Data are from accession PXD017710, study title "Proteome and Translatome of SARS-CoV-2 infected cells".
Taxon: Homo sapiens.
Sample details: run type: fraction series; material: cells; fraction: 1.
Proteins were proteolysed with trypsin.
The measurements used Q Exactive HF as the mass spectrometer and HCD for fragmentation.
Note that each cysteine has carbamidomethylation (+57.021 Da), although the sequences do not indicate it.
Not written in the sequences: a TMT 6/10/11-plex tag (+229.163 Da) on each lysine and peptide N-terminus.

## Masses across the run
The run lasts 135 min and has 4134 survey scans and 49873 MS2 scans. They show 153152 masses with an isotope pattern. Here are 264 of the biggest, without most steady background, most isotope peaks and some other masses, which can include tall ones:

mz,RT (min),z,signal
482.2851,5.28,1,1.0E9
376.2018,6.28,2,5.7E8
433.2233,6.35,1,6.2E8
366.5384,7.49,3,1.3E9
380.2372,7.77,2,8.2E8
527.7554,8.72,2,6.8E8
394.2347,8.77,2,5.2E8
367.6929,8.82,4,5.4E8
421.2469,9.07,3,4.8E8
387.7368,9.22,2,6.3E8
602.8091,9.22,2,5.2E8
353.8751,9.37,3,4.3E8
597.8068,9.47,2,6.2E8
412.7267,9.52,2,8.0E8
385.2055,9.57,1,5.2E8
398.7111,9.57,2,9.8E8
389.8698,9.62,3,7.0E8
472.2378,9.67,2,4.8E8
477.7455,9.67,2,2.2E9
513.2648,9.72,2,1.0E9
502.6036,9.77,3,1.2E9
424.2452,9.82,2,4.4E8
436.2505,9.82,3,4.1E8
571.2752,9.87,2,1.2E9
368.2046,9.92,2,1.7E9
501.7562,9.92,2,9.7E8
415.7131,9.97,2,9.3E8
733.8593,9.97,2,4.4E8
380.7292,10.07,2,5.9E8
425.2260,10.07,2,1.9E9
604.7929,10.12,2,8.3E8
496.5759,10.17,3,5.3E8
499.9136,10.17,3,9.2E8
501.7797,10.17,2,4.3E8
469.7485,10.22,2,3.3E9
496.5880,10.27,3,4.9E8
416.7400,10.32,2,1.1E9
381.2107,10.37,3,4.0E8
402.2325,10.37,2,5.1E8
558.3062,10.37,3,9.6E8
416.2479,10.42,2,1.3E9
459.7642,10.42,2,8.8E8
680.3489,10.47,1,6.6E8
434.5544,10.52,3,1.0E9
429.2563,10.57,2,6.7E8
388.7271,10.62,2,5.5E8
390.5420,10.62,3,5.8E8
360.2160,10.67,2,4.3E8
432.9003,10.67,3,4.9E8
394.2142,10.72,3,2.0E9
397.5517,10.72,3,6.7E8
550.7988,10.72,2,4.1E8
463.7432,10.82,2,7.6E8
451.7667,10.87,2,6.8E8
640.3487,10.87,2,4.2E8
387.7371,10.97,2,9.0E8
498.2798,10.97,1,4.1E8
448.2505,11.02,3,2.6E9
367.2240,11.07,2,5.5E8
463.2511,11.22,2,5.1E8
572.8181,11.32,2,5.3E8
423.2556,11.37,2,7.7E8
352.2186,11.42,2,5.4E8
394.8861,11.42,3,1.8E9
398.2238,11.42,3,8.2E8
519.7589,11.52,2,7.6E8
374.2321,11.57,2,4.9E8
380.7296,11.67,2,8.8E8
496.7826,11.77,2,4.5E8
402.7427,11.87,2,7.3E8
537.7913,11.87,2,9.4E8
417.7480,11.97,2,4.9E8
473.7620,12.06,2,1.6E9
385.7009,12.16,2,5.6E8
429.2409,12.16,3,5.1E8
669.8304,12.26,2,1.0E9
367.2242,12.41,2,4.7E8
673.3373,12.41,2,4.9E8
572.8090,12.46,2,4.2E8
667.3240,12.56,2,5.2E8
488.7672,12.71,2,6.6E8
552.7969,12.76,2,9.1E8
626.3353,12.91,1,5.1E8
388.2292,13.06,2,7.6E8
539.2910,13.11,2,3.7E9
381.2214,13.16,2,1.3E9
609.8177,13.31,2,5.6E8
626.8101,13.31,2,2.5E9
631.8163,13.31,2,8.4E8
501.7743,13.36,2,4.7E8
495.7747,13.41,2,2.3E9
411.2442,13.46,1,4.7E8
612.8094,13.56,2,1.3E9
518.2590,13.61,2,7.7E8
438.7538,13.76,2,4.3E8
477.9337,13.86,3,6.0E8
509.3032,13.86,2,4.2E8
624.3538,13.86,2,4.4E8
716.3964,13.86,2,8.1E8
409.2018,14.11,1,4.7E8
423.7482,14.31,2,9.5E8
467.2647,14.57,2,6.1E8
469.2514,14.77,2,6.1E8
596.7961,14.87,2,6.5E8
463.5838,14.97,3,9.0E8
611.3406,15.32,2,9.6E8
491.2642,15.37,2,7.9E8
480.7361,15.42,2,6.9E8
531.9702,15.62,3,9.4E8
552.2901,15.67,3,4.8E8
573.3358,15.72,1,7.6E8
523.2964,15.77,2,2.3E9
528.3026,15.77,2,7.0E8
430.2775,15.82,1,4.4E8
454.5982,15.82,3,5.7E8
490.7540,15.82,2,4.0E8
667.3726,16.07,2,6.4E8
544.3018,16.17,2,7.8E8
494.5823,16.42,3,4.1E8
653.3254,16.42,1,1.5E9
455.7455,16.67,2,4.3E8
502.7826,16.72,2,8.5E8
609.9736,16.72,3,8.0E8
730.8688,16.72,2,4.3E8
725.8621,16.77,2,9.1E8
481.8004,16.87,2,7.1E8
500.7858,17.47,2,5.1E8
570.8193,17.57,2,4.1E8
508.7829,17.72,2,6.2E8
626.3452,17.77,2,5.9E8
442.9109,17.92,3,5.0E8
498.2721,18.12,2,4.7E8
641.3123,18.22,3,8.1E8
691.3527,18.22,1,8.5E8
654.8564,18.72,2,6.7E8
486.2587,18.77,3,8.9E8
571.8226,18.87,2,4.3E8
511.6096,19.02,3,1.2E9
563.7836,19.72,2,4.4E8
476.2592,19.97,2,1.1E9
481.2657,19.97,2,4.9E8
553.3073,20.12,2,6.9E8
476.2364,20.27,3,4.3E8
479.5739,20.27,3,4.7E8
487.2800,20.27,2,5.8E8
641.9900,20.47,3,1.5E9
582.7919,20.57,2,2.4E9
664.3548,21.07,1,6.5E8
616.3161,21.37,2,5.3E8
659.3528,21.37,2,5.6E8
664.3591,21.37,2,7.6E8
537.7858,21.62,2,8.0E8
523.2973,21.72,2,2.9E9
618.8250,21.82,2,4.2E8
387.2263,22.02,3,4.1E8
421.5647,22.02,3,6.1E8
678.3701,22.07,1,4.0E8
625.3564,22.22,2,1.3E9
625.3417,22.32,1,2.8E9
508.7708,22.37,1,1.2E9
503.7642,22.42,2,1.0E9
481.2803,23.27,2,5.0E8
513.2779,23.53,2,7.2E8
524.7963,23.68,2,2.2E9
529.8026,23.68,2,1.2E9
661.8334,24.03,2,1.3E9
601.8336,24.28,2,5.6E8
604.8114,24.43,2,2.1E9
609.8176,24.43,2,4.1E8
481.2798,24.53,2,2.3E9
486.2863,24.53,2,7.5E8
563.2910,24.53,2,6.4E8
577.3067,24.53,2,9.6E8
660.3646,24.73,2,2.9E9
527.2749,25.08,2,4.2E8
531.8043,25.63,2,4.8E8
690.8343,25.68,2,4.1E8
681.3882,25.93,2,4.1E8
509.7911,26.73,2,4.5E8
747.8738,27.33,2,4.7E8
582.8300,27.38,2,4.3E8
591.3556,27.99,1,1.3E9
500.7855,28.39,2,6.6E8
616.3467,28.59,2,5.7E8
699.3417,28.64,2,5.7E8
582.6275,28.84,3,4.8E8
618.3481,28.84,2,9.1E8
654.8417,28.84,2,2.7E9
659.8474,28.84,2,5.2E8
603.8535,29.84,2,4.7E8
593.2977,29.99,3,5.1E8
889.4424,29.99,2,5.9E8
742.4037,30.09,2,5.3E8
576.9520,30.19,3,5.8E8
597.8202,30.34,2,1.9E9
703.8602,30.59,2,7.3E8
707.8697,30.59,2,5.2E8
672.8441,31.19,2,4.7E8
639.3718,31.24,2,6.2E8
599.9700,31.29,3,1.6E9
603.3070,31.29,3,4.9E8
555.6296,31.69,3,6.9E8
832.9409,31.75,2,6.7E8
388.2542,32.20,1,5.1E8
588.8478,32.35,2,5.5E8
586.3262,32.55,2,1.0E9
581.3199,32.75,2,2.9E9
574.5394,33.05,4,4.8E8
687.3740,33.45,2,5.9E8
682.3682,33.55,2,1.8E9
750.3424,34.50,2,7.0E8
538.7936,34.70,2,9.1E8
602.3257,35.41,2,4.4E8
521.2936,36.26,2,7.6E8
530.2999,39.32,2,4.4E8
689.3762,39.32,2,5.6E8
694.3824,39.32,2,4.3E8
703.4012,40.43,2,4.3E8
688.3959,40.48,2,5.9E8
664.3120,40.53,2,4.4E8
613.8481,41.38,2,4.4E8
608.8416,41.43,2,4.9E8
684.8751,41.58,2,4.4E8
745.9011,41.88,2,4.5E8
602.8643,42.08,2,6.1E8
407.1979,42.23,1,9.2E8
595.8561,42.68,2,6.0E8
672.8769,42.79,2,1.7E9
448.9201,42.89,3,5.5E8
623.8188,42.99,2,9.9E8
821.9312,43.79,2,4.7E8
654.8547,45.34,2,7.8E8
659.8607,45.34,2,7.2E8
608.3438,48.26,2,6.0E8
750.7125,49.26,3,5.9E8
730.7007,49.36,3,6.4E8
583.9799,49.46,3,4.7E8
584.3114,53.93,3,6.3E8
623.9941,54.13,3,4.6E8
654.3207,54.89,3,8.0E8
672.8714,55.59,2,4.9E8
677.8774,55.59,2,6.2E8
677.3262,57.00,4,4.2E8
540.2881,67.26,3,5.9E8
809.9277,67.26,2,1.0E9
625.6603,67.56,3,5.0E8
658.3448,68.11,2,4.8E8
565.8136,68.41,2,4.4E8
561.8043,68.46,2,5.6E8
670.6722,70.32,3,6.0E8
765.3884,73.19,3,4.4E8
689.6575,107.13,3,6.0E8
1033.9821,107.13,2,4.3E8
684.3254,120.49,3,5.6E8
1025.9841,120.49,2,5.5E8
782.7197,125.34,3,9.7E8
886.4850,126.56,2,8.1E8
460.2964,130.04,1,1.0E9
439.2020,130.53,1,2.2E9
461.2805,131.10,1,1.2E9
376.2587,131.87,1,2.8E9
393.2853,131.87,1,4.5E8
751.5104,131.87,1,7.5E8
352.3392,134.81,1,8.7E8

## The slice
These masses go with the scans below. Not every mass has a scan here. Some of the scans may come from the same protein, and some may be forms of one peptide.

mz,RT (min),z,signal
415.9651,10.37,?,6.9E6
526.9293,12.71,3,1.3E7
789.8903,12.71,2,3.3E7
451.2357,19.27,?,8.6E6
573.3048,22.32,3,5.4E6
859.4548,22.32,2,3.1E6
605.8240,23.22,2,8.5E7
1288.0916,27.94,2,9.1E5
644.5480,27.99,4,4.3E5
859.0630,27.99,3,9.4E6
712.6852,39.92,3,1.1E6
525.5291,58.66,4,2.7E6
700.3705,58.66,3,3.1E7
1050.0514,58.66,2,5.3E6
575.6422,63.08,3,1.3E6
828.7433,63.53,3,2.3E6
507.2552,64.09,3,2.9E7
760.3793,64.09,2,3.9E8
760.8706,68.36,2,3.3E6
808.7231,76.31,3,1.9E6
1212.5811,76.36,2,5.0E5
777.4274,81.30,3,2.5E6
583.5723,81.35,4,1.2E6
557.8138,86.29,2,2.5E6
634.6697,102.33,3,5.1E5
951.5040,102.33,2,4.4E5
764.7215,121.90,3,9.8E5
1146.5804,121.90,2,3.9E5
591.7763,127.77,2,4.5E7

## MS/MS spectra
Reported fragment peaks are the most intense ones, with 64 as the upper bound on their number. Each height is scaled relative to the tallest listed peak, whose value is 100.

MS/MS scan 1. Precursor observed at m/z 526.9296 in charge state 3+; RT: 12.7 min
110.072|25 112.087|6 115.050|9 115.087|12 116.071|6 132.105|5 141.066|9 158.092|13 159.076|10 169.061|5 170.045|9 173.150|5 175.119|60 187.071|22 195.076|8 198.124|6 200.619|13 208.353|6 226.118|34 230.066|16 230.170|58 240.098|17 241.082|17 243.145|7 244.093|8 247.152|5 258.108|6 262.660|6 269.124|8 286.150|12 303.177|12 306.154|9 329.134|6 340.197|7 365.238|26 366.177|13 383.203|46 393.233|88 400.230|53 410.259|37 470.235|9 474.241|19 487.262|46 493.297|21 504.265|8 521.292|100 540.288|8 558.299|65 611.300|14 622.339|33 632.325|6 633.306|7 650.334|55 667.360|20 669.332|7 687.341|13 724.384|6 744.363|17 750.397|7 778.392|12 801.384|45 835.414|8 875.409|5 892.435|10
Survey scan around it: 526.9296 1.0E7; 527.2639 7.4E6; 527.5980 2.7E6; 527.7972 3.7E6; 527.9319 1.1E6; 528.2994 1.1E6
Peptide: YQEQGGEASPQR (firm)
Source protein: Drebrin-like protein (DBNL, Q9UJU6)
Identified fragments: 112.087 is immonium R-NH3; 115.050 is int GG; 141.066 is int AS-H2O; 158.092 is y1-NH3; 159.076 is int AS; 169.061 is int GE-H2O; 175.119 is y1; 187.071 is int GE; 198.124 is int PQ-CO; 200.619 is y3²⁺; 226.118 is int PQ; 230.170 is tag ion; 240.098 is int QE-H2O; 244.093 is int GGE; 258.108 is int QE; 286.150 is y2-NH3; 303.177 is y2; 365.238 is a1; 383.203 is y3-NH3; 393.233 is b1; 400.230 is y3; 470.235 is y4-NH3; 487.262 is y4; 493.297 is a2; 504.265 is b2-NH3; 521.292 is b2; 540.288 is y5-H2O; 558.299 is y5; 622.339 is a3; 632.325 is b3-H2O; 633.306 is b3-NH3; 650.334 is b3; 669.332 is y6-H2O; 687.341 is y6; 744.363 is y7; 750.397 is a4; 778.392 is b4; 801.384 is y8; 835.414 is b5; 875.409 is b6-NH3; 892.435 is b6

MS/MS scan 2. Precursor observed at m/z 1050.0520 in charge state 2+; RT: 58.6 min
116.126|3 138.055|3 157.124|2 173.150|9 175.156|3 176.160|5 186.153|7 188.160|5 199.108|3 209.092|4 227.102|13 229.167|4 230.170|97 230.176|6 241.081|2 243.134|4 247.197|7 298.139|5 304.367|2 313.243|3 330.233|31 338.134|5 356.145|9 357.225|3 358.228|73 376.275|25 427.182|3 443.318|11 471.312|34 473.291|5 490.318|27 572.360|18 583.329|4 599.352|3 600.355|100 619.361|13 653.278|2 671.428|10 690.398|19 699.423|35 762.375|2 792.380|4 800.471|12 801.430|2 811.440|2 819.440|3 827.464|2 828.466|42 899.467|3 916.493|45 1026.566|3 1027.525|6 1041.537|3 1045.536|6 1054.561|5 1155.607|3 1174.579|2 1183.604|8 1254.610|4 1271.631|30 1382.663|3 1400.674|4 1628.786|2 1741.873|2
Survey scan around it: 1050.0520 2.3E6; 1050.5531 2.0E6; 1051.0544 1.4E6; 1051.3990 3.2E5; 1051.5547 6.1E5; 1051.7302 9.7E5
Peptide: QLEVEPEEPEAENK (firm)
Source protein: Lon protease homolog, mitochondrial (LONP1, P36776)
Identified fragments: 199.108 is int EP-CO; 209.092 is int EP-H2O; 227.102 is int EP; 230.170 is tag ion; 243.134 is int LE; 298.139 is int PEA; 330.233 is a1; 338.134 is int EPE-H2O; 356.145 is int EPE; 358.228 is b1; 376.275 is y1; 427.182 is int EPEA; 443.318 is a2; 471.312 is b2; 473.291 is y2-NH3; 490.318 is y2; 572.360 is a3; 583.329 is b3-NH3; 600.355 is b3; 619.361 is y3; 653.278 is int PEEPEA; 671.428 is a4; 690.398 is y4; 699.423 is b4; 800.471 is a5; 801.430 is y5-H2O; 811.440 is b5-NH3; 819.440 is y5; 828.466 is b5; 899.467 is y6-NH3; 916.493 is y6; 1026.566 is a7; 1027.525 is y7-H2O; 1041.537 is precursor-NH3²⁺; 1045.536 is y7; 1054.561 is b7; 1155.607 is a8; 1174.579 is y8; 1183.604 is b8; 1254.610 is y9-NH3; 1271.631 is y9; 1382.663 is y10-H2O; 1400.674 is y10; 1628.786 is y12; 1741.873 is y13

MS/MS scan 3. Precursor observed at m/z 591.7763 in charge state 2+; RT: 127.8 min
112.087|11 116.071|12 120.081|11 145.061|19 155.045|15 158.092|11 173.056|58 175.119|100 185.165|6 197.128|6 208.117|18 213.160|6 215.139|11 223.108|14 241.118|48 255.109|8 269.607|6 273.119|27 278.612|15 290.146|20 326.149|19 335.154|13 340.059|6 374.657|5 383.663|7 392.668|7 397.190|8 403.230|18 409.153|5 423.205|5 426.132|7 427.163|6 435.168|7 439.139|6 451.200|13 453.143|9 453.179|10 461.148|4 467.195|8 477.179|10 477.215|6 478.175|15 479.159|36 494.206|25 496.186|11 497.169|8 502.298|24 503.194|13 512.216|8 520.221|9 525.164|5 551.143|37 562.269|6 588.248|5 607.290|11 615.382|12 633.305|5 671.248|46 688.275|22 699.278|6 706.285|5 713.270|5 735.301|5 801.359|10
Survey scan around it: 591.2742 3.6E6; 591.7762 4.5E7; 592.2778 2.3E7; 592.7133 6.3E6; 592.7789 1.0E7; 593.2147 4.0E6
Peptide: none found

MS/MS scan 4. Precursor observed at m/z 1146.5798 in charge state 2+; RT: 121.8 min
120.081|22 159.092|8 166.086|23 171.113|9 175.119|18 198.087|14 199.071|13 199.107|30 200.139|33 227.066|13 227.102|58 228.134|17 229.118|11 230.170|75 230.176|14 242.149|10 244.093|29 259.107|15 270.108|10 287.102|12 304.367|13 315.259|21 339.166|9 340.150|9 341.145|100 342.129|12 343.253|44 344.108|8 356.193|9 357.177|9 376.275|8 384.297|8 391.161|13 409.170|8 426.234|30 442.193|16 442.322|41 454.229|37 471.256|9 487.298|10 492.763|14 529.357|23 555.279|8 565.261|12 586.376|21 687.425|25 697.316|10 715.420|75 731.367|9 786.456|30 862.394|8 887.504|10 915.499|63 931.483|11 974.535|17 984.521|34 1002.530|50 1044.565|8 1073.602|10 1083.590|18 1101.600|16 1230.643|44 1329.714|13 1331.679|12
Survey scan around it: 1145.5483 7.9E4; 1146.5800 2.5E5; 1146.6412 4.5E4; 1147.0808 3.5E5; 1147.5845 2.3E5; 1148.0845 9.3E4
Peptide: IVSGEAESVEVTPENLQDF (firm)
Source protein: Lon protease homolog, mitochondrial (LONP1, P36776)
Identified fragments: 120.081 is immonium F; 166.086 is y1; 171.113 is int TP-CO; 199.107 is int TP; 200.139 is int NL-CO; 227.102 is int PE; 228.134 is int NL; 229.118 is int VE; 230.170 is tag ion; 242.149 is int LQ; 244.093 is int EN; 315.259 is a1; 339.166 is int ENL-H2O; 341.145 is int PEN; 343.253 is b1; 356.193 is int NLQ; 357.177 is int ENL; 391.161 is y3-H2O; 409.170 is y3; 442.193 is int TPEN; 442.322 is b2; 454.229 is int PENL; 529.357 is b3; 586.376 is b4; 687.425 is a5; 697.316 is int PENLQD; 715.420 is b5; 786.456 is b6; 862.394 is y7; 887.504 is a7; 915.499 is b7; 974.535 is a8; 984.521 is b8-H2O; 1002.530 is b8; 1073.602 is a9; 1083.590 is b9-H2O; 1101.600 is b9; 1230.643 is b10; 1329.714 is b11

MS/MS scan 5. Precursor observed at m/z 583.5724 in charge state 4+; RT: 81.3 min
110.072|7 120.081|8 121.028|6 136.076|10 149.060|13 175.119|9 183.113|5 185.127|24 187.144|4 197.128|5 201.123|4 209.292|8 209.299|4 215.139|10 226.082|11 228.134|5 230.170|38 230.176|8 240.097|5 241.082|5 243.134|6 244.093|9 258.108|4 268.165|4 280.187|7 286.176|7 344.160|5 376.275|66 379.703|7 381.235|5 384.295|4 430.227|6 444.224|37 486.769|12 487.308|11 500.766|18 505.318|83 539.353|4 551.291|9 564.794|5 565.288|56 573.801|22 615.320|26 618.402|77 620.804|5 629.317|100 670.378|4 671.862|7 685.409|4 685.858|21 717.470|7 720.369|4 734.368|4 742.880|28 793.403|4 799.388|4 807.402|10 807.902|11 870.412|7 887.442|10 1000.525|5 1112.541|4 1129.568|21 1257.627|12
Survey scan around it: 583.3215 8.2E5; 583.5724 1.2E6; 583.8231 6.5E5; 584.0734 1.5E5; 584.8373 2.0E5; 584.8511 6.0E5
Peptide: NREEEIEQLNEVIEK picked at isotope +1 (firm)
Source protein: A-kinase anchor protein 9 (AKAP9, Q99996)
Identified fragments: 215.139 is int EI-CO; 226.082 is int NE-H2O; 228.134 is int LN; 230.170 is tag ion; 240.097 is int EQ-H2O; 243.134 is int EI; 244.093 is int NE; 258.108 is int EQ; 376.275 is y1; 379.703 is b4²⁺; 444.224 is b5²⁺; 487.308 is y2-H2O; 500.766 is b6²⁺; 505.318 is y2; 565.288 is b7²⁺; 618.402 is y3; 620.804 is b8-NH3²⁺; 629.317 is b8²⁺; 685.858 is b9²⁺; 717.470 is y4; 734.368 is b10-NH3²⁺; 742.880 is b10²⁺; 807.402 is b11²⁺; 807.902 is b11²⁺ M+1; 870.412 is b5-NH3; 887.442 is b5; 1000.525 is b6; 1112.541 is b7-NH3; 1129.568 is b7; 1257.627 is b8

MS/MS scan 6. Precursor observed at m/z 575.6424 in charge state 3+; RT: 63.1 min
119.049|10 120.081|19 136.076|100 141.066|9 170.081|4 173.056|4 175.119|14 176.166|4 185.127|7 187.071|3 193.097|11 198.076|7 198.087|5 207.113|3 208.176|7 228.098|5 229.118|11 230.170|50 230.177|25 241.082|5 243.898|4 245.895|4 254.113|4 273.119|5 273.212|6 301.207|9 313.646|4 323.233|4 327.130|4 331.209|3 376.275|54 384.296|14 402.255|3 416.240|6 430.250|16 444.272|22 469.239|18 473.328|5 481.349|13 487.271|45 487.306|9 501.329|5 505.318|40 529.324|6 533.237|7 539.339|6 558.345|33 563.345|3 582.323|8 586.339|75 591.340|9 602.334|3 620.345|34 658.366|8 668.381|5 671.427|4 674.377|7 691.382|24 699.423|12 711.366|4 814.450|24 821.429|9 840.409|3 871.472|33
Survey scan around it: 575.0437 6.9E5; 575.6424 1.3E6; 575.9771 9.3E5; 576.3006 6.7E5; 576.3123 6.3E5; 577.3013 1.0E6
Peptide: AEGVIDGYADEK (firm)
Source protein: A-kinase anchor protein 9 (AKAP9, Q99996)
Identified fragments: 136.076 is immonium Y; 173.056 is int DG; 187.071 is int EG; 229.118 is int ID; 230.170 is tag ion; 273.212 is a1; 301.207 is b1; 376.275 is y1; 402.255 is a2; 430.250 is b2; 487.271 is b3; 487.306 is y2-H2O; 505.318 is y2; 558.345 is a4; 586.339 is b4; 602.334 is y3-H2O; 620.345 is y3; 671.427 is a5; 691.382 is y4; 699.423 is b5; 814.450 is b6; 871.472 is b7

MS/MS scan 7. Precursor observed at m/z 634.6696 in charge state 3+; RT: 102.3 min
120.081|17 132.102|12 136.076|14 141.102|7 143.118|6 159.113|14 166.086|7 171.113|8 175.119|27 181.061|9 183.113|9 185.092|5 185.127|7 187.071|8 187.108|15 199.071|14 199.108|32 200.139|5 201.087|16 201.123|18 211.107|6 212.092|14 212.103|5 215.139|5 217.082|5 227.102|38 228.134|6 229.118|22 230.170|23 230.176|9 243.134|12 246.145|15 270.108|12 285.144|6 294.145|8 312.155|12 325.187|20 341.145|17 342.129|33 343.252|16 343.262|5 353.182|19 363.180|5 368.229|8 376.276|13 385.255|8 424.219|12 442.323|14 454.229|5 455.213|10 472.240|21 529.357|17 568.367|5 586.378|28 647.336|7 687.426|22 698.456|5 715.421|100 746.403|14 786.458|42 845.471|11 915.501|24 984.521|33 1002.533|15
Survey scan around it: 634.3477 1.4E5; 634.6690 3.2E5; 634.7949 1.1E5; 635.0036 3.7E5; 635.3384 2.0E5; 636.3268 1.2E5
Relative to scan 4, this peptide measures about 390.16 Da lighter. Recurring here: scan 4's b1, b2, b3, b4, b5, b6, b7 and b8. Shifted by that mass: that scan's y7 to 472.240 (y4 here).
Peptide: IVSGEAESVEVTPENL (firm)
Source protein: Lon protease homolog, mitochondrial (LONP1, P36776)
Identified fragments: 132.102 is y1; 228.134 is y2-H2O; 229.118 is y2-NH3; 230.170 is tag ion; 246.145 is y2; 341.145 is int PEN; 343.252 is b1; 442.323 is b2; 454.229 is y4-H2O; 455.213 is y4-NH3; 472.240 is y4; 529.357 is b3; 568.367 is b4-H2O; 586.378 is b4; 687.426 is a5; 715.421 is b5; 786.458 is b6; 915.501 is b7; 984.521 is b8-H2O; 1002.533 is b8

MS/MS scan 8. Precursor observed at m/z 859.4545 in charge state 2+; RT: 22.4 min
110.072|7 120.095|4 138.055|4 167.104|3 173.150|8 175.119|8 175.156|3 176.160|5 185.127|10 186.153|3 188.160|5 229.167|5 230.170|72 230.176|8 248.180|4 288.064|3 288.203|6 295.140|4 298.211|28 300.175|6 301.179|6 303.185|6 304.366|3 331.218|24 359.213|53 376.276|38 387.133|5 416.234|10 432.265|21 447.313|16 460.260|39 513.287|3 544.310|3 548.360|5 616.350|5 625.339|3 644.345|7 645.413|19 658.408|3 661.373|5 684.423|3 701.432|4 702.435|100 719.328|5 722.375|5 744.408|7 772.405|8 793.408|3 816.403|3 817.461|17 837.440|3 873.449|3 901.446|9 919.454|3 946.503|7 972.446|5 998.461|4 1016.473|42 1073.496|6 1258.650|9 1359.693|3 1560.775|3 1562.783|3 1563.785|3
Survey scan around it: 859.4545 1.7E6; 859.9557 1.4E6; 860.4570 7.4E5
Peptide: ETPSQEN[Deamidated]GPTAK (firm)
Source protein: Protein phosphatase 1G (PPM1G, O15355)
Identified fragments: 230.170 is tag ion; 331.218 is a1; 359.213 is b1; 376.276 is y1; 432.265 is a2; 447.313 is y2; 460.260 is b2; 548.360 is y3; 616.350 is a4; 644.345 is b4; 645.413 is y4; 684.423 is y5-H2O; 702.435 is y5; 744.408 is a5; 772.405 is b5; 817.461 is y6; 873.449 is a6; 901.446 is b6; 946.503 is y7; 998.461 is b7-H2O; 1016.473 is b7; 1073.496 is b8; 1258.650 is y10; 1359.693 is y11

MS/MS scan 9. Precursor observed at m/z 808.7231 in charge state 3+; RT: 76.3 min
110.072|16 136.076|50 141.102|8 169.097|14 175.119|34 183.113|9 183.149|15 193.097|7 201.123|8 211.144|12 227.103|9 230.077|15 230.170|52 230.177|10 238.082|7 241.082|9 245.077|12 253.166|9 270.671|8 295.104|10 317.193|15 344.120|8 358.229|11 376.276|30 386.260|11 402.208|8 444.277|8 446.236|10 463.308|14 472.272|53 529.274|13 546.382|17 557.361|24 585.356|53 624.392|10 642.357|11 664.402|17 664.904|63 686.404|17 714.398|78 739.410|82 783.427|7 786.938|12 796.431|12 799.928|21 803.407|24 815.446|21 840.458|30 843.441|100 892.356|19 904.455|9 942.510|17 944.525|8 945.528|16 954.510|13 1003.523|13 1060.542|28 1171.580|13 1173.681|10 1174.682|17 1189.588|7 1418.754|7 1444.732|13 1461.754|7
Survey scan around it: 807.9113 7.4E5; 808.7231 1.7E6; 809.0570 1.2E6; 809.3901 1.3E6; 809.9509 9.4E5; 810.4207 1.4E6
Peptide: GANLEEVNDEGYTPLM[Oxidation]EAAR (firm)
Source protein: Ankyrin repeat and KH domain-containing protein 1 (ANKHD1, Q8IWZ3)
Identified fragments: 136.076 is immonium Y; 175.119 is y1; 230.170 is tag ion; 317.193 is y3; 358.229 is b2; 402.208 is y7²⁺; 444.277 is a3; 446.236 is y4; 472.272 is b3; 529.274 is y5-CH4SO; 557.361 is a4; 585.356 is b4; 642.357 is y6-CH4SO; 686.404 is a5; 714.398 is b5; 739.410 is y7-CH4SO; 803.407 is y7; 815.446 is a6; 840.458 is y8-CH4SO; 843.441 is b6; 904.455 is y8; 942.510 is b7; 1003.523 is y9-CH4SO; 1060.542 is y10-CH4SO; 1171.580 is b9; 1189.588 is y11-CH4SO

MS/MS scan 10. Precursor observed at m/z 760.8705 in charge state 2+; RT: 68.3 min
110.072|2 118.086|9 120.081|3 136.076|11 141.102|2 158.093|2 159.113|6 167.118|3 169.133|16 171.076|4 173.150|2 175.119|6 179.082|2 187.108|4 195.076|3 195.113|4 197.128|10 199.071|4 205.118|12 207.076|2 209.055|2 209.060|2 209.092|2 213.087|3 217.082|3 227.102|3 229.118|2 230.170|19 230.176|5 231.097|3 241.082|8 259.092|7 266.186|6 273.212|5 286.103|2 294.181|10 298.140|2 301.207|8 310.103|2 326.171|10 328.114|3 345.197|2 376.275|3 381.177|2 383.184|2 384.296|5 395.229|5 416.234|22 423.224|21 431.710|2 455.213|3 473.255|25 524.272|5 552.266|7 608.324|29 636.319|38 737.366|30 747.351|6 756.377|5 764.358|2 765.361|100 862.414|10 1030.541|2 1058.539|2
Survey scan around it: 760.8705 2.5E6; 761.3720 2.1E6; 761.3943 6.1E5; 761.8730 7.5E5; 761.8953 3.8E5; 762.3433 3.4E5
Peptide: ADGYEPPVQ[Deamidated]ESV (good)
Source protein: Small ribosomal subunit protein eS1 (RPS3A, P61247)
Identified fragments: 118.086 is y1; 136.076 is immonium Y; 167.118 is int PP-CO; 169.133 is int PV-CO; 187.108 is y2-H2O; 195.113 is int PP; 197.128 is int PV; 199.071 is int ES-H2O; 205.118 is y2; 209.092 is int EP-H2O; 217.082 is int ES; 227.102 is int EP; 229.118 is int VQ[Deamidated]; 230.170 is tag ion; 231.097 is int Q[Deamidated]E-CO; 241.082 is int Q[Deamidated]E-H2O; 259.092 is int Q[Deamidated]E; 273.212 is a1; 294.181 is int PPV; 301.207 is b1; 326.171 is int PVQ[Deamidated]; 416.234 is b2; 423.224 is int EPPV; 455.213 is int PVQ[Deamidated]E; 473.255 is b3; 552.266 is int PPVQ[Deamidated]E; 608.324 is a4; 636.319 is b4; 737.366 is a5; 747.351 is b5-H2O; 756.377 is y7; 765.361 is b5; 862.414 is b6; 1030.541 is a8; 1058.539 is b8

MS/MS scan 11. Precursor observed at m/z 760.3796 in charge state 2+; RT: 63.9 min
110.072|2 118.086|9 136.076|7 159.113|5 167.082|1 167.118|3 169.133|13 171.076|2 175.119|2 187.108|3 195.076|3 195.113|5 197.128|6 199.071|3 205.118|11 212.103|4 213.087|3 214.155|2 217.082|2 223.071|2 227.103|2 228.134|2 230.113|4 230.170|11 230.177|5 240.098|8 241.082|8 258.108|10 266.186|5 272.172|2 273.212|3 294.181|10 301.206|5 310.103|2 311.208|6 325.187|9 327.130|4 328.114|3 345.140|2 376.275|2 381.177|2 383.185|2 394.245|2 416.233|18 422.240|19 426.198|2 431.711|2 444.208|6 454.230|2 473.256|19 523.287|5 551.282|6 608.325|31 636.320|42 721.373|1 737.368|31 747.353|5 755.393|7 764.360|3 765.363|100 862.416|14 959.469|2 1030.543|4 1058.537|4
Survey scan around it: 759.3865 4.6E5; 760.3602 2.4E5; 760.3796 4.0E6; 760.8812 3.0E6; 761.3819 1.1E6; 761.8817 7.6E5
Relative to scan 10, this peptide measures about 0.98 Da lighter. Recurring here: scan 10's b2, b3, b4, b5, b6, b8, y1 and y2. Shifted by that mass: that scan's y7 to 755.393.
Peptide: ADGYEPPVQESV (firm)
Source protein: Small ribosomal subunit protein eS1 (RPS3A, P61247)
Identified fragments: 118.086 is y1; 136.076 is immonium Y; 167.118 is int PP-CO; 169.133 is int PV-CO; 187.108 is y2-H2O; 195.113 is int PP; 197.128 is int PV; 199.071 is int ES-H2O; 205.118 is y2; 217.082 is int ES; 227.103 is int EP; 228.134 is int VQ; 230.113 is int QE-CO; 230.170 is tag ion; 240.098 is int QE-H2O; 258.108 is int QE; 273.212 is a1; 294.181 is int PPV; 301.206 is b1; 325.187 is int PVQ; 327.130 is int QES-H2O; 345.140 is int QES; 416.233 is b2; 422.240 is int PPVQ; 444.208 is y4-H2O; 454.230 is int PVQE; 473.256 is b3; 551.282 is int PPVQE; 608.325 is a4; 636.320 is b4; 737.368 is a5; 747.353 is b5-H2O; 755.393 is y7; 765.363 is b5; 862.416 is b6; 959.469 is b7; 1030.543 is a8; 1058.537 is b8

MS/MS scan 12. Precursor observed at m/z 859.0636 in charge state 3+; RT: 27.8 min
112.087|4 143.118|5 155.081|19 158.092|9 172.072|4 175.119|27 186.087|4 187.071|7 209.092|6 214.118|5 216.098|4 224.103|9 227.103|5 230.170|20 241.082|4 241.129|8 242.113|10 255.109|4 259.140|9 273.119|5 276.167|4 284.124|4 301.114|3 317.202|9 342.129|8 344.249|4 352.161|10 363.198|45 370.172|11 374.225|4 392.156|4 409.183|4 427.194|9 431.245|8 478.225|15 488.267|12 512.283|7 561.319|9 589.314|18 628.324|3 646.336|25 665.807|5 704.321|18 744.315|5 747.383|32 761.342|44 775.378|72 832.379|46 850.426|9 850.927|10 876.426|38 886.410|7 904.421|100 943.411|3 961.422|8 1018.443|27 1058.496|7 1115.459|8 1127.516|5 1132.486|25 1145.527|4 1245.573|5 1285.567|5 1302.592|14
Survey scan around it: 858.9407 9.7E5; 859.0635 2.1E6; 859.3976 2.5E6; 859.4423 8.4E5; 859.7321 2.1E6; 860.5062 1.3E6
Peptide: SGGGTGEEPGSQGLNGEAGPEDSTR (firm)
Source protein: Protein phosphatase 1G (PPM1G, O15355)
Identified fragments: 112.087 is immonium R-NH3; 155.081 is int PG; 158.092 is y1-NH3; 172.072 is int NG; 175.119 is y1; 186.087 is int QG; 187.071 is int GE; 209.092 is int EP-H2O; 216.098 is int SQ; 224.103 is int PGS-H2O; 227.103 is int EP; 230.170 is tag ion; 242.113 is int PGS; 255.109 is int GSQ-H2O; 259.140 is y2-NH3; 273.119 is int GSQ; 276.167 is y2; 284.124 is int EPG; 301.114 is int NGE; 317.202 is b1; 342.129 is int PED; 363.198 is y3; 370.172 is int PGSQ; 374.225 is b2; 427.194 is int PGSQG; 431.245 is b3; 478.225 is y4; 488.267 is b4; 561.319 is a5; 589.314 is b5; 628.324 is b6-H2O; 646.336 is b6; 704.321 is y6; 744.315 is y7-NH3; 747.383 is a7; 761.342 is y7; 775.378 is b7; 832.379 is y8; 876.426 is a8; 886.410 is b8-H2O; 904.421 is b8; 943.411 is y9-H2O; 961.422 is y9; 1018.443 is y10; 1058.496 is b10; 1115.459 is y11-NH3; 1127.516 is b11-H2O; 1132.486 is y11; 1145.527 is b11; 1245.573 is y12; 1285.567 is y13-NH3; 1302.592 is y13

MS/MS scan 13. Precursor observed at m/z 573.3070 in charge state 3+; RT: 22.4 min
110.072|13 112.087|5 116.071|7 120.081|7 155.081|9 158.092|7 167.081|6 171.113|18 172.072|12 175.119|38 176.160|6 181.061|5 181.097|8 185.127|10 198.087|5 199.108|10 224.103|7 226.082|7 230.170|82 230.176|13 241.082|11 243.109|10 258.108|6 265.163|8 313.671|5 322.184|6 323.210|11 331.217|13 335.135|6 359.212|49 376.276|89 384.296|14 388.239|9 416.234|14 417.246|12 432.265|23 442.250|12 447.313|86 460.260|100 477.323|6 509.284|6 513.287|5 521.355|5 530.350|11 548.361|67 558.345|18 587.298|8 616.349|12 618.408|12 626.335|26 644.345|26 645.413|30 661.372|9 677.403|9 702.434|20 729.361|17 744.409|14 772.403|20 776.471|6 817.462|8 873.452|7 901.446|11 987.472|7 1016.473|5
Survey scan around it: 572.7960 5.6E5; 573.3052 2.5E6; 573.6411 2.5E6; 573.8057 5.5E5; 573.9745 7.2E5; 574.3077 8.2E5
Same neutral mass as scan 8, in a different charge state and at about the same time. The peaks in common include that scan's b6, b7, y1, y2, y3, y4, y5 and y6.
Peptide: ETPSQEN[Deamidated]GPTAK (firm)
Source protein: Protein phosphatase 1G (PPM1G, O15355)
Identified fragments: 155.081 is int GP; 171.113 is int TP-CO; 181.097 is int TP-H2O; 199.108 is int TP; 230.170 is tag ion; 258.108 is int QE; 323.210 is y4²⁺; 331.217 is a1; 359.212 is b1; 376.276 is y1; 432.265 is a2; 442.250 is b2-H2O; 447.313 is y2; 460.260 is b2; 530.350 is y3-H2O; 548.361 is y3; 616.349 is a4; 626.335 is b4-H2O; 644.345 is b4; 645.413 is y4; 702.434 is y5; 744.409 is a5; 772.403 is b5; 817.462 is y6; 873.452 is a6; 901.446 is b6; 1016.473 is b7

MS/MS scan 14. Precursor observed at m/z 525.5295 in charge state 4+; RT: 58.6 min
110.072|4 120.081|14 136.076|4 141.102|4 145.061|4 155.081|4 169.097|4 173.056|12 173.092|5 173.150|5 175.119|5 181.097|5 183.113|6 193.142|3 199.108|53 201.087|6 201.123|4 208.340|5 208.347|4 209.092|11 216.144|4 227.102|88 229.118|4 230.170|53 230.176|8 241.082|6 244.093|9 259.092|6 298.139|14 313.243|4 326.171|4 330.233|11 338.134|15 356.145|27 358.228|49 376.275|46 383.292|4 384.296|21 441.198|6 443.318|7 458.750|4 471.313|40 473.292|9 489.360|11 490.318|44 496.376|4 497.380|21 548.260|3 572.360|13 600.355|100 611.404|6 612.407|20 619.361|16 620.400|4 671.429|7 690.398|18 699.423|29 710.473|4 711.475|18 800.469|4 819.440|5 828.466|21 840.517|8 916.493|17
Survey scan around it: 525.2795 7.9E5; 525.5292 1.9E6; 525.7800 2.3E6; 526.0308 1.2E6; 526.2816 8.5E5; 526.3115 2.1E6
Same neutral mass as scan 2, in a different charge state and at about the same time. The peaks in common include scan 2's b4, b5, y1, y2, y3, y4, y5 and y6.
Peptide: QLEVEPEEPEAENK (firm)
Source protein: Lon protease homolog, mitochondrial (LONP1, P36776)
Identified fragments: 173.092 is int EA-CO; 199.108 is int EP-CO; 201.087 is int EA; 201.123 is int EV-CO; 209.092 is int EP-H2O; 227.102 is int EP; 229.118 is int EV; 230.170 is tag ion; 241.082 is int EE-H2O; 244.093 is int EN; 259.092 is int EE; 298.139 is int PEA; 326.171 is int VEP; 330.233 is a1; 338.134 is int EPE-H2O; 356.145 is int EPE; 358.228 is b1; 376.275 is y1; 443.318 is a2; 458.750 is y6²⁺; 471.313 is b2; 473.292 is y2-NH3; 490.318 is y2; 572.360 is a3; 600.355 is b3; 619.361 is y3; 671.429 is a4; 690.398 is y4; 699.423 is b4; 800.469 is a5; 819.440 is y5; 828.466 is b5; 916.493 is y6

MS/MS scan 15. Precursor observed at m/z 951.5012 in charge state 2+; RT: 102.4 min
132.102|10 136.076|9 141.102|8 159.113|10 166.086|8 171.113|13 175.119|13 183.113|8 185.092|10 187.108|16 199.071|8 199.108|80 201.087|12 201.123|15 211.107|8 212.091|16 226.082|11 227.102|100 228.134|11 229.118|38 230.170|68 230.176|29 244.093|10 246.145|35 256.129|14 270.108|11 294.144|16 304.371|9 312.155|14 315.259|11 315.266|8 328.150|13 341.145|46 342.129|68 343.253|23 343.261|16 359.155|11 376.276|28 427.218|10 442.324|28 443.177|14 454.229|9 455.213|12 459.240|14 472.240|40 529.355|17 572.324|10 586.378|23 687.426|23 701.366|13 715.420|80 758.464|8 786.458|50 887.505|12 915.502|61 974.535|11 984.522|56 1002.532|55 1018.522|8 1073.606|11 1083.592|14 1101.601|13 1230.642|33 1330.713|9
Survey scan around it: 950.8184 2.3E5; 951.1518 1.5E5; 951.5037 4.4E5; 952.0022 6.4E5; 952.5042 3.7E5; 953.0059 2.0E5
The same neutral mass as scan 7, in a different charge state and at about the same time. Recurring here: scan 7's b4, b5, b6, b7, b8, y1, y2 and y4.
Peptide: IVSGEAESVEVTPENL (firm)
Source protein: Lon protease homolog, mitochondrial (LONP1, P36776)
Identified fragments: 132.102 is y1; 159.113 is int VS-CO; 171.113 is int TP-CO; 183.113 is int VT-H2O; 187.108 is int VS; 199.108 is int TP; 201.087 is int EA; 201.123 is int VT; 226.082 is int EN-H2O; 227.102 is int PE; 228.134 is y2-H2O; 229.118 is y2-NH3; 230.170 is tag ion; 244.093 is int EN; 246.145 is y2; 315.259 is a1; 328.150 is int TPE; 341.145 is int PEN; 343.253 is b1; 427.218 is int EVTP; 442.324 is b2; 454.229 is y4-H2O; 455.213 is y4-NH3; 472.240 is y4; 529.355 is b3; 586.378 is b4; 687.426 is a5; 715.420 is b5; 758.464 is a6; 786.458 is b6; 887.505 is a7; 915.502 is b7; 974.535 is a8; 984.522 is b8-H2O; 1002.532 is b8; 1073.606 is a9; 1083.592 is b9-H2O; 1101.601 is b9; 1230.642 is b10

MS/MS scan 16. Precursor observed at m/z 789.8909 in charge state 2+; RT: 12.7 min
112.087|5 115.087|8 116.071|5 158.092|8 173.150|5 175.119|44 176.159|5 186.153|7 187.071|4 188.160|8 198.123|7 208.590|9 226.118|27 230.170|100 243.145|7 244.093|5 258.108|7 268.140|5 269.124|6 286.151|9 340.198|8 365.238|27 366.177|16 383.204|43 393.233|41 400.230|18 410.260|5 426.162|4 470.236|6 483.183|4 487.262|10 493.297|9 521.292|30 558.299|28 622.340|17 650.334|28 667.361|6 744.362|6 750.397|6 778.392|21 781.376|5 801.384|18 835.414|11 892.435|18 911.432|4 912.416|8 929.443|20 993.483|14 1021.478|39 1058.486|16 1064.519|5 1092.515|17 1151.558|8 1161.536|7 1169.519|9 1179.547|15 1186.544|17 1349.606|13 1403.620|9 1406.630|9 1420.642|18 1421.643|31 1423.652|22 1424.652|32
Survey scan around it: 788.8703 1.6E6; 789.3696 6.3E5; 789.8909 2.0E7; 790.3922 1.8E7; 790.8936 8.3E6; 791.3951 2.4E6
The same neutral mass as scan 1, in a different charge state and at about the same time. Recurring here: that scan's b5, b6, y1, y3, y4, y5, y7 and y8.
Peptide: YQEQGGEASPQR (firm)
Source protein: Drebrin-like protein (DBNL, Q9UJU6)
Identified fragments: 112.087 is immonium R-NH3; 158.092 is y1-NH3; 175.119 is y1; 187.071 is int GE; 198.123 is int PQ-CO; 226.118 is int PQ; 230.170 is tag ion; 244.093 is int GGE; 258.108 is int QE; 286.151 is y2-NH3; 365.238 is a1; 383.204 is y3-NH3; 393.233 is b1; 400.230 is y3; 470.236 is y4-NH3; 487.262 is y4; 493.297 is a2; 521.292 is b2; 558.299 is y5; 622.340 is a3; 650.334 is b3; 744.362 is y7; 750.397 is a4; 778.392 is b4; 781.376 is precursor-NH3²⁺; 801.384 is y8; 835.414 is b5; 892.435 is b6; 911.432 is y9-H2O; 912.416 is y9-NH3; 929.443 is y9; 993.483 is a7; 1021.478 is b7; 1058.486 is y10; 1064.519 is a8; 1092.515 is b8; 1151.558 is a9; 1161.536 is b9-H2O; 1169.519 is y11-NH3; 1179.547 is b9; 1186.544 is y11

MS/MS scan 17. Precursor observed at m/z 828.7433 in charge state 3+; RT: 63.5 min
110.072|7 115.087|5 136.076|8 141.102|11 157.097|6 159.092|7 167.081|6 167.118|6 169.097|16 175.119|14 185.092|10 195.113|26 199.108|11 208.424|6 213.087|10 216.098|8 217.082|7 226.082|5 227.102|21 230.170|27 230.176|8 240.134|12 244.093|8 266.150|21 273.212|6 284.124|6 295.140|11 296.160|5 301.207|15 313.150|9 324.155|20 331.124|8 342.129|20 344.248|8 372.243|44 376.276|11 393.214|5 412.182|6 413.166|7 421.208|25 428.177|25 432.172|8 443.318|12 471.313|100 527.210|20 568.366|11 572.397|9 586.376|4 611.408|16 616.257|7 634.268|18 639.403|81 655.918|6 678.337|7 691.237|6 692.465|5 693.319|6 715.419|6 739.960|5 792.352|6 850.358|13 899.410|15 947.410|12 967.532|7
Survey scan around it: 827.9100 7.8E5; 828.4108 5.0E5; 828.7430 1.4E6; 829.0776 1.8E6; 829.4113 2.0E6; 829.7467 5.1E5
Peptide: AAVPAPPPEPEGQDPPAPSQDTS (good)
Source protein: Biorientation of chromosomes in cell division protein 1 (BOD1, Q96IK1)
Identified fragments: 230.170 is tag ion; 266.150 is int PAP; 273.212 is a1; 284.124 is int PEG; 295.140 is int PSQ-H2O; 301.207 is b1; 313.150 is int PSQ; 324.155 is int PPE; 331.124 is int SQD; 344.248 is a2; 372.243 is b2; 412.182 is int PEGQ; 413.166 is int EPEG; 421.208 is int PPPE; 428.177 is int PSQD; 432.172 is y4-H2O; 443.318 is a3; 471.313 is b3; 527.210 is int PEGQD; 568.366 is b4; 611.408 is a5; 616.257 is y6-H2O; 634.268 is y6; 639.403 is b5; 899.410 is y9

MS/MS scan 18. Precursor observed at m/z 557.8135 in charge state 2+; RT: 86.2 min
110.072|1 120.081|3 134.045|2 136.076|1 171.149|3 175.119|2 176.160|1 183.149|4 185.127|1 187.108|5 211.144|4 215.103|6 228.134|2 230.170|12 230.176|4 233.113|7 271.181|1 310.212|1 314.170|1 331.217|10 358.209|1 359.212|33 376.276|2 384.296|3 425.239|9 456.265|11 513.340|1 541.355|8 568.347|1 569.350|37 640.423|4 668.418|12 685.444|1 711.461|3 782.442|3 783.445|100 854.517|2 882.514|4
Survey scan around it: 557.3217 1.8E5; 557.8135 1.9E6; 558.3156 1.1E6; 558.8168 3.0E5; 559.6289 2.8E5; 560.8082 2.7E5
Peptide: EPLVDVVD (firm)
Source protein: Protein arginine N-methyltransferase 1 (PRMT1, Q99873)
Identified fragments: 134.045 is y1; 183.149 is int PL-CO; 211.144 is int PL; 215.103 is y2-H2O; 230.170 is tag ion; 233.113 is y2; 310.212 is int PLV; 314.170 is y3-H2O; 331.217 is a1; 359.212 is b1; 425.239 is int PLVD; 456.265 is b2; 541.355 is a3; 569.350 is b3; 640.423 is a4; 668.418 is b4; 783.445 is b5; 854.517 is a6; 882.514 is b6

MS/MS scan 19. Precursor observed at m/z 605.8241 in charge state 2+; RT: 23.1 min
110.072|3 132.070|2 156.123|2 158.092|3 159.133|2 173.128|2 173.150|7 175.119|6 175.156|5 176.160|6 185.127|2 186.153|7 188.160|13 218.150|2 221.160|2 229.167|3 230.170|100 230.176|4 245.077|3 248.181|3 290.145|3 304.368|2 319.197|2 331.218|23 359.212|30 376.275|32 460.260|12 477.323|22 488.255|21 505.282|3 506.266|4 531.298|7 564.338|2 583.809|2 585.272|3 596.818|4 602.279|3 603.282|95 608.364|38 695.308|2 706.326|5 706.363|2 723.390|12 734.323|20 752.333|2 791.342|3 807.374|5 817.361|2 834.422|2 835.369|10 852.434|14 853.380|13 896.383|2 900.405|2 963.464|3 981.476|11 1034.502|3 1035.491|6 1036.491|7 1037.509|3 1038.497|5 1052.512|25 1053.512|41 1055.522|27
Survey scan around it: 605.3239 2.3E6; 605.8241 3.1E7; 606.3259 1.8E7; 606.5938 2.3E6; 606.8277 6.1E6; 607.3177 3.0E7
Peptide: no reliable match

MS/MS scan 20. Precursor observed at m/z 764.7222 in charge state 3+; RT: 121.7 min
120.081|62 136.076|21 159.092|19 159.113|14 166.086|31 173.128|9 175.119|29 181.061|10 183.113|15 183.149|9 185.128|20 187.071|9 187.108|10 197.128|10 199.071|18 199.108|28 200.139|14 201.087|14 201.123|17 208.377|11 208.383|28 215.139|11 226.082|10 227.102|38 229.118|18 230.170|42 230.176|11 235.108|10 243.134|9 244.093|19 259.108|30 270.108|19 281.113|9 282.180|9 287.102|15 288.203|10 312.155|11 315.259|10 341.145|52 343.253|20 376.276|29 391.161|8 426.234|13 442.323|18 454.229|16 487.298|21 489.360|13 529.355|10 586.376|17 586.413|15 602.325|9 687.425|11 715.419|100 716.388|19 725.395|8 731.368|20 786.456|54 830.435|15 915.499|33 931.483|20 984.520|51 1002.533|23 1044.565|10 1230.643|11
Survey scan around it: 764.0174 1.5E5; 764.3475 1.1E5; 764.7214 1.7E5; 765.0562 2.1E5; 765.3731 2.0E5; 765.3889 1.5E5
Same neutral mass as scan 4, at another charge and at about the same time. Shared peaks include that scan's b3, b4, b5, b6, b7, b8, b10 and y1.
Peptide: IVSGEAESVEVTPENLQDF (firm)
Source protein: Lon protease homolog, mitochondrial (LONP1, P36776)
Identified fragments: 120.081 is immonium F; 166.086 is y1; 230.170 is tag ion; 281.113 is y2; 315.259 is a1; 341.145 is int PEN; 343.253 is b1; 391.161 is y3-H2O; 442.323 is b2; 454.229 is int PENL; 529.355 is b3; 586.376 is b4; 687.425 is a5; 715.419 is b5; 786.456 is b6; 915.499 is b7; 984.520 is b8-H2O; 1002.533 is b8; 1230.643 is b10

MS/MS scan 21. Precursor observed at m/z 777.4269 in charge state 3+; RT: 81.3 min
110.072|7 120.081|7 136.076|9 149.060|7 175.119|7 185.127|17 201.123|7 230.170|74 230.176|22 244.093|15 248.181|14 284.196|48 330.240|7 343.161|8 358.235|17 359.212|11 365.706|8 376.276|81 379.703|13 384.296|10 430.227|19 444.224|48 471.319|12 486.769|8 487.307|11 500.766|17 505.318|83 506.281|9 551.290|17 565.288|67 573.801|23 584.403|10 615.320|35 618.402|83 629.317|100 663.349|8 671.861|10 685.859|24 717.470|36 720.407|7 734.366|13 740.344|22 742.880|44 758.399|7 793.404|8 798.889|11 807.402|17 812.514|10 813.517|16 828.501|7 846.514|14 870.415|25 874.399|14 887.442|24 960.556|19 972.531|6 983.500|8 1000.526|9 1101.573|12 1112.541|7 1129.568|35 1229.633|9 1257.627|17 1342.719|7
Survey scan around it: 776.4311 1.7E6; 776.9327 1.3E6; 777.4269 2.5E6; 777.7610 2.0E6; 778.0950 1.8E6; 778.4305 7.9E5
Peptide: NREEEIEQLNEVIEK (firm)
Source protein: A-kinase anchor protein 9 (AKAP9, Q99996)
Identified fragments: 230.170 is tag ion; 244.093 is int NE; 343.161 is int NEV; 376.276 is y1; 379.703 is b4²⁺; 444.224 is b5²⁺; 487.307 is y2-H2O; 500.766 is b6²⁺; 505.318 is y2; 565.288 is b7²⁺; 618.402 is y3; 629.317 is b8²⁺; 685.859 is b9²⁺; 717.470 is y4; 734.366 is b10-NH3²⁺; 742.880 is b10²⁺; 758.399 is b4; 798.889 is b11-NH3²⁺; 807.402 is b11²⁺; 828.501 is y5-H2O; 846.514 is y5; 870.415 is b5-NH3; 887.442 is b5; 960.556 is y6; 972.531 is a6; 983.500 is b6-NH3; 1000.526 is b6; 1101.573 is a7; 1112.541 is b7-NH3; 1129.568 is b7; 1229.633 is a8; 1257.627 is b8

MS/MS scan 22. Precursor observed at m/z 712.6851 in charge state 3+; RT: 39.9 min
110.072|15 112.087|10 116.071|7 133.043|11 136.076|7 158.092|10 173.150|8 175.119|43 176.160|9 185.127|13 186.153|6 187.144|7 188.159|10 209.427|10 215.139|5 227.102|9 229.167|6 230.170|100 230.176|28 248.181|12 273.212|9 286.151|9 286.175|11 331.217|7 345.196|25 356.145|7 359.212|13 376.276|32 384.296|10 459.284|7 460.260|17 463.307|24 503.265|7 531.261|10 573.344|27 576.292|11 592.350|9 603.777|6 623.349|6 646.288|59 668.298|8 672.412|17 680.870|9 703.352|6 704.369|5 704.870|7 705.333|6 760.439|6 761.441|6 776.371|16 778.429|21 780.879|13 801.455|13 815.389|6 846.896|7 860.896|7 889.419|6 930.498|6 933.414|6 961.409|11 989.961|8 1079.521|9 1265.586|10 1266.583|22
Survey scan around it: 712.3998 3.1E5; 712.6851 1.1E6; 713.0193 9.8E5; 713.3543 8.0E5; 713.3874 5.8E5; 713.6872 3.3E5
Peptide: ETLVEECNRAECIQR (firm)
Source protein: Hepatocyte nuclear factor 1-alpha (HNF1A, P20823)
Identified fragments: 112.087 is immonium R-NH3; 133.043 is immonium C(cam); 158.092 is y1-NH3; 175.119 is y1; 230.170 is tag ion; 286.151 is y2-NH3; 331.217 is a1; 359.212 is b1; 460.260 is b2; 573.344 is b3; 576.292 is y4; 603.777 is y9²⁺; 668.298 is y10²⁺; 672.412 is b4; 705.333 is y5; 776.371 is y6; 780.879 is b11²⁺; 801.455 is b5; 860.896 is b12²⁺; 889.419 is y14²⁺; 930.498 is b6
Probable co-eluting peptide: DGEDWESK, 2+, precursor 712.36. Ions: 376.276 is y1; 463.307 is y2; 531.261 is b3; 592.350 is y3; 646.288 is b4; 778.429 is y4; 961.409 is b6; 1079.521 is y7

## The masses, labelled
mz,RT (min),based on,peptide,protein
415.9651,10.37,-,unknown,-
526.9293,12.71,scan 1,YQEQGGEASPQR,DBNL
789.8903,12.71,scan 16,YQEQGGEASPQR,DBNL
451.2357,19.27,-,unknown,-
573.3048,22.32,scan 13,ETPSQEN[Deamidated]GPTAK,PPM1G
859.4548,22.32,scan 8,ETPSQEN[Deamidated]GPTAK,PPM1G
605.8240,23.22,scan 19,unknown,-
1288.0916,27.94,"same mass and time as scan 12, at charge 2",SGGGTGEEPGSQGLNGEAGPEDSTR,PPM1G
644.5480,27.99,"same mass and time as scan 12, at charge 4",SGGGTGEEPGSQGLNGEAGPEDSTR,PPM1G
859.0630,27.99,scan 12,SGGGTGEEPGSQGLNGEAGPEDSTR,PPM1G
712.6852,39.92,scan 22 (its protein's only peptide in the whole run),ETLVEECNRAECIQR,HNF1A (rests on one peptide)
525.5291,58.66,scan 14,QLEVEPEEPEAENK,LONP1
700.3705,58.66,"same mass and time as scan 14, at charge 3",QLEVEPEEPEAENK,LONP1
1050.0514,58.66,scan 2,QLEVEPEEPEAENK,LONP1
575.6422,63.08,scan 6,AEGVIDGYADEK,AKAP9
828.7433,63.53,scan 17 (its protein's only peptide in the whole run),AAVPAPPPEPEGQDPPAPSQDTS,BOD1 (rests on one peptide)
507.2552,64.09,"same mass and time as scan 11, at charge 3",ADGYEPPVQESV,RPS3A
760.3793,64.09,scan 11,ADGYEPPVQESV,RPS3A
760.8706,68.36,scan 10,ADGYEPPVQ[Deamidated]ESV,RPS3A
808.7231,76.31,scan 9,GANLEEVNDEGYTPLM[Oxidation]EAAR,ANKHD1
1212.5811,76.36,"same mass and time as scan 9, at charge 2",GANLEEVNDEGYTPLM[Oxidation]EAAR,ANKHD1
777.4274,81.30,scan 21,NREEEIEQLNEVIEK,AKAP9
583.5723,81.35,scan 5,NREEEIEQLNEVIEK picked at isotope +1,AKAP9
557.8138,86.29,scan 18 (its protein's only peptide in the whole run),EPLVDVVD,PRMT1 (rests on one peptide)
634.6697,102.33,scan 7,IVSGEAESVEVTPENL,LONP1
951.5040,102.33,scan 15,IVSGEAESVEVTPENL,LONP1
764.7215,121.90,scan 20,IVSGEAESVEVTPENLQDF,LONP1
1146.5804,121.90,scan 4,IVSGEAESVEVTPENLQDF,LONP1
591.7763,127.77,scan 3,unknown,-

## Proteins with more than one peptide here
- Scans 2, 4, 7, 14, 15 and 20: 3 peptides of Lon protease homolog, mitochondrial (LONP1, P36776). These scans cover residues 219-232 and 727-745 of its 959 residues.
- Scans 5, 6 and 21: 2 peptides of A-kinase anchor protein 9 (AKAP9, Q99996). These scans cover residues 1920-1931 and 2344-2358 of its 3907 residues.
- Scans 8, 12 and 13: 2 peptides of Protein phosphatase 1G (PPM1G, O15355). These scans cover residues 173-209 of its 546 residues.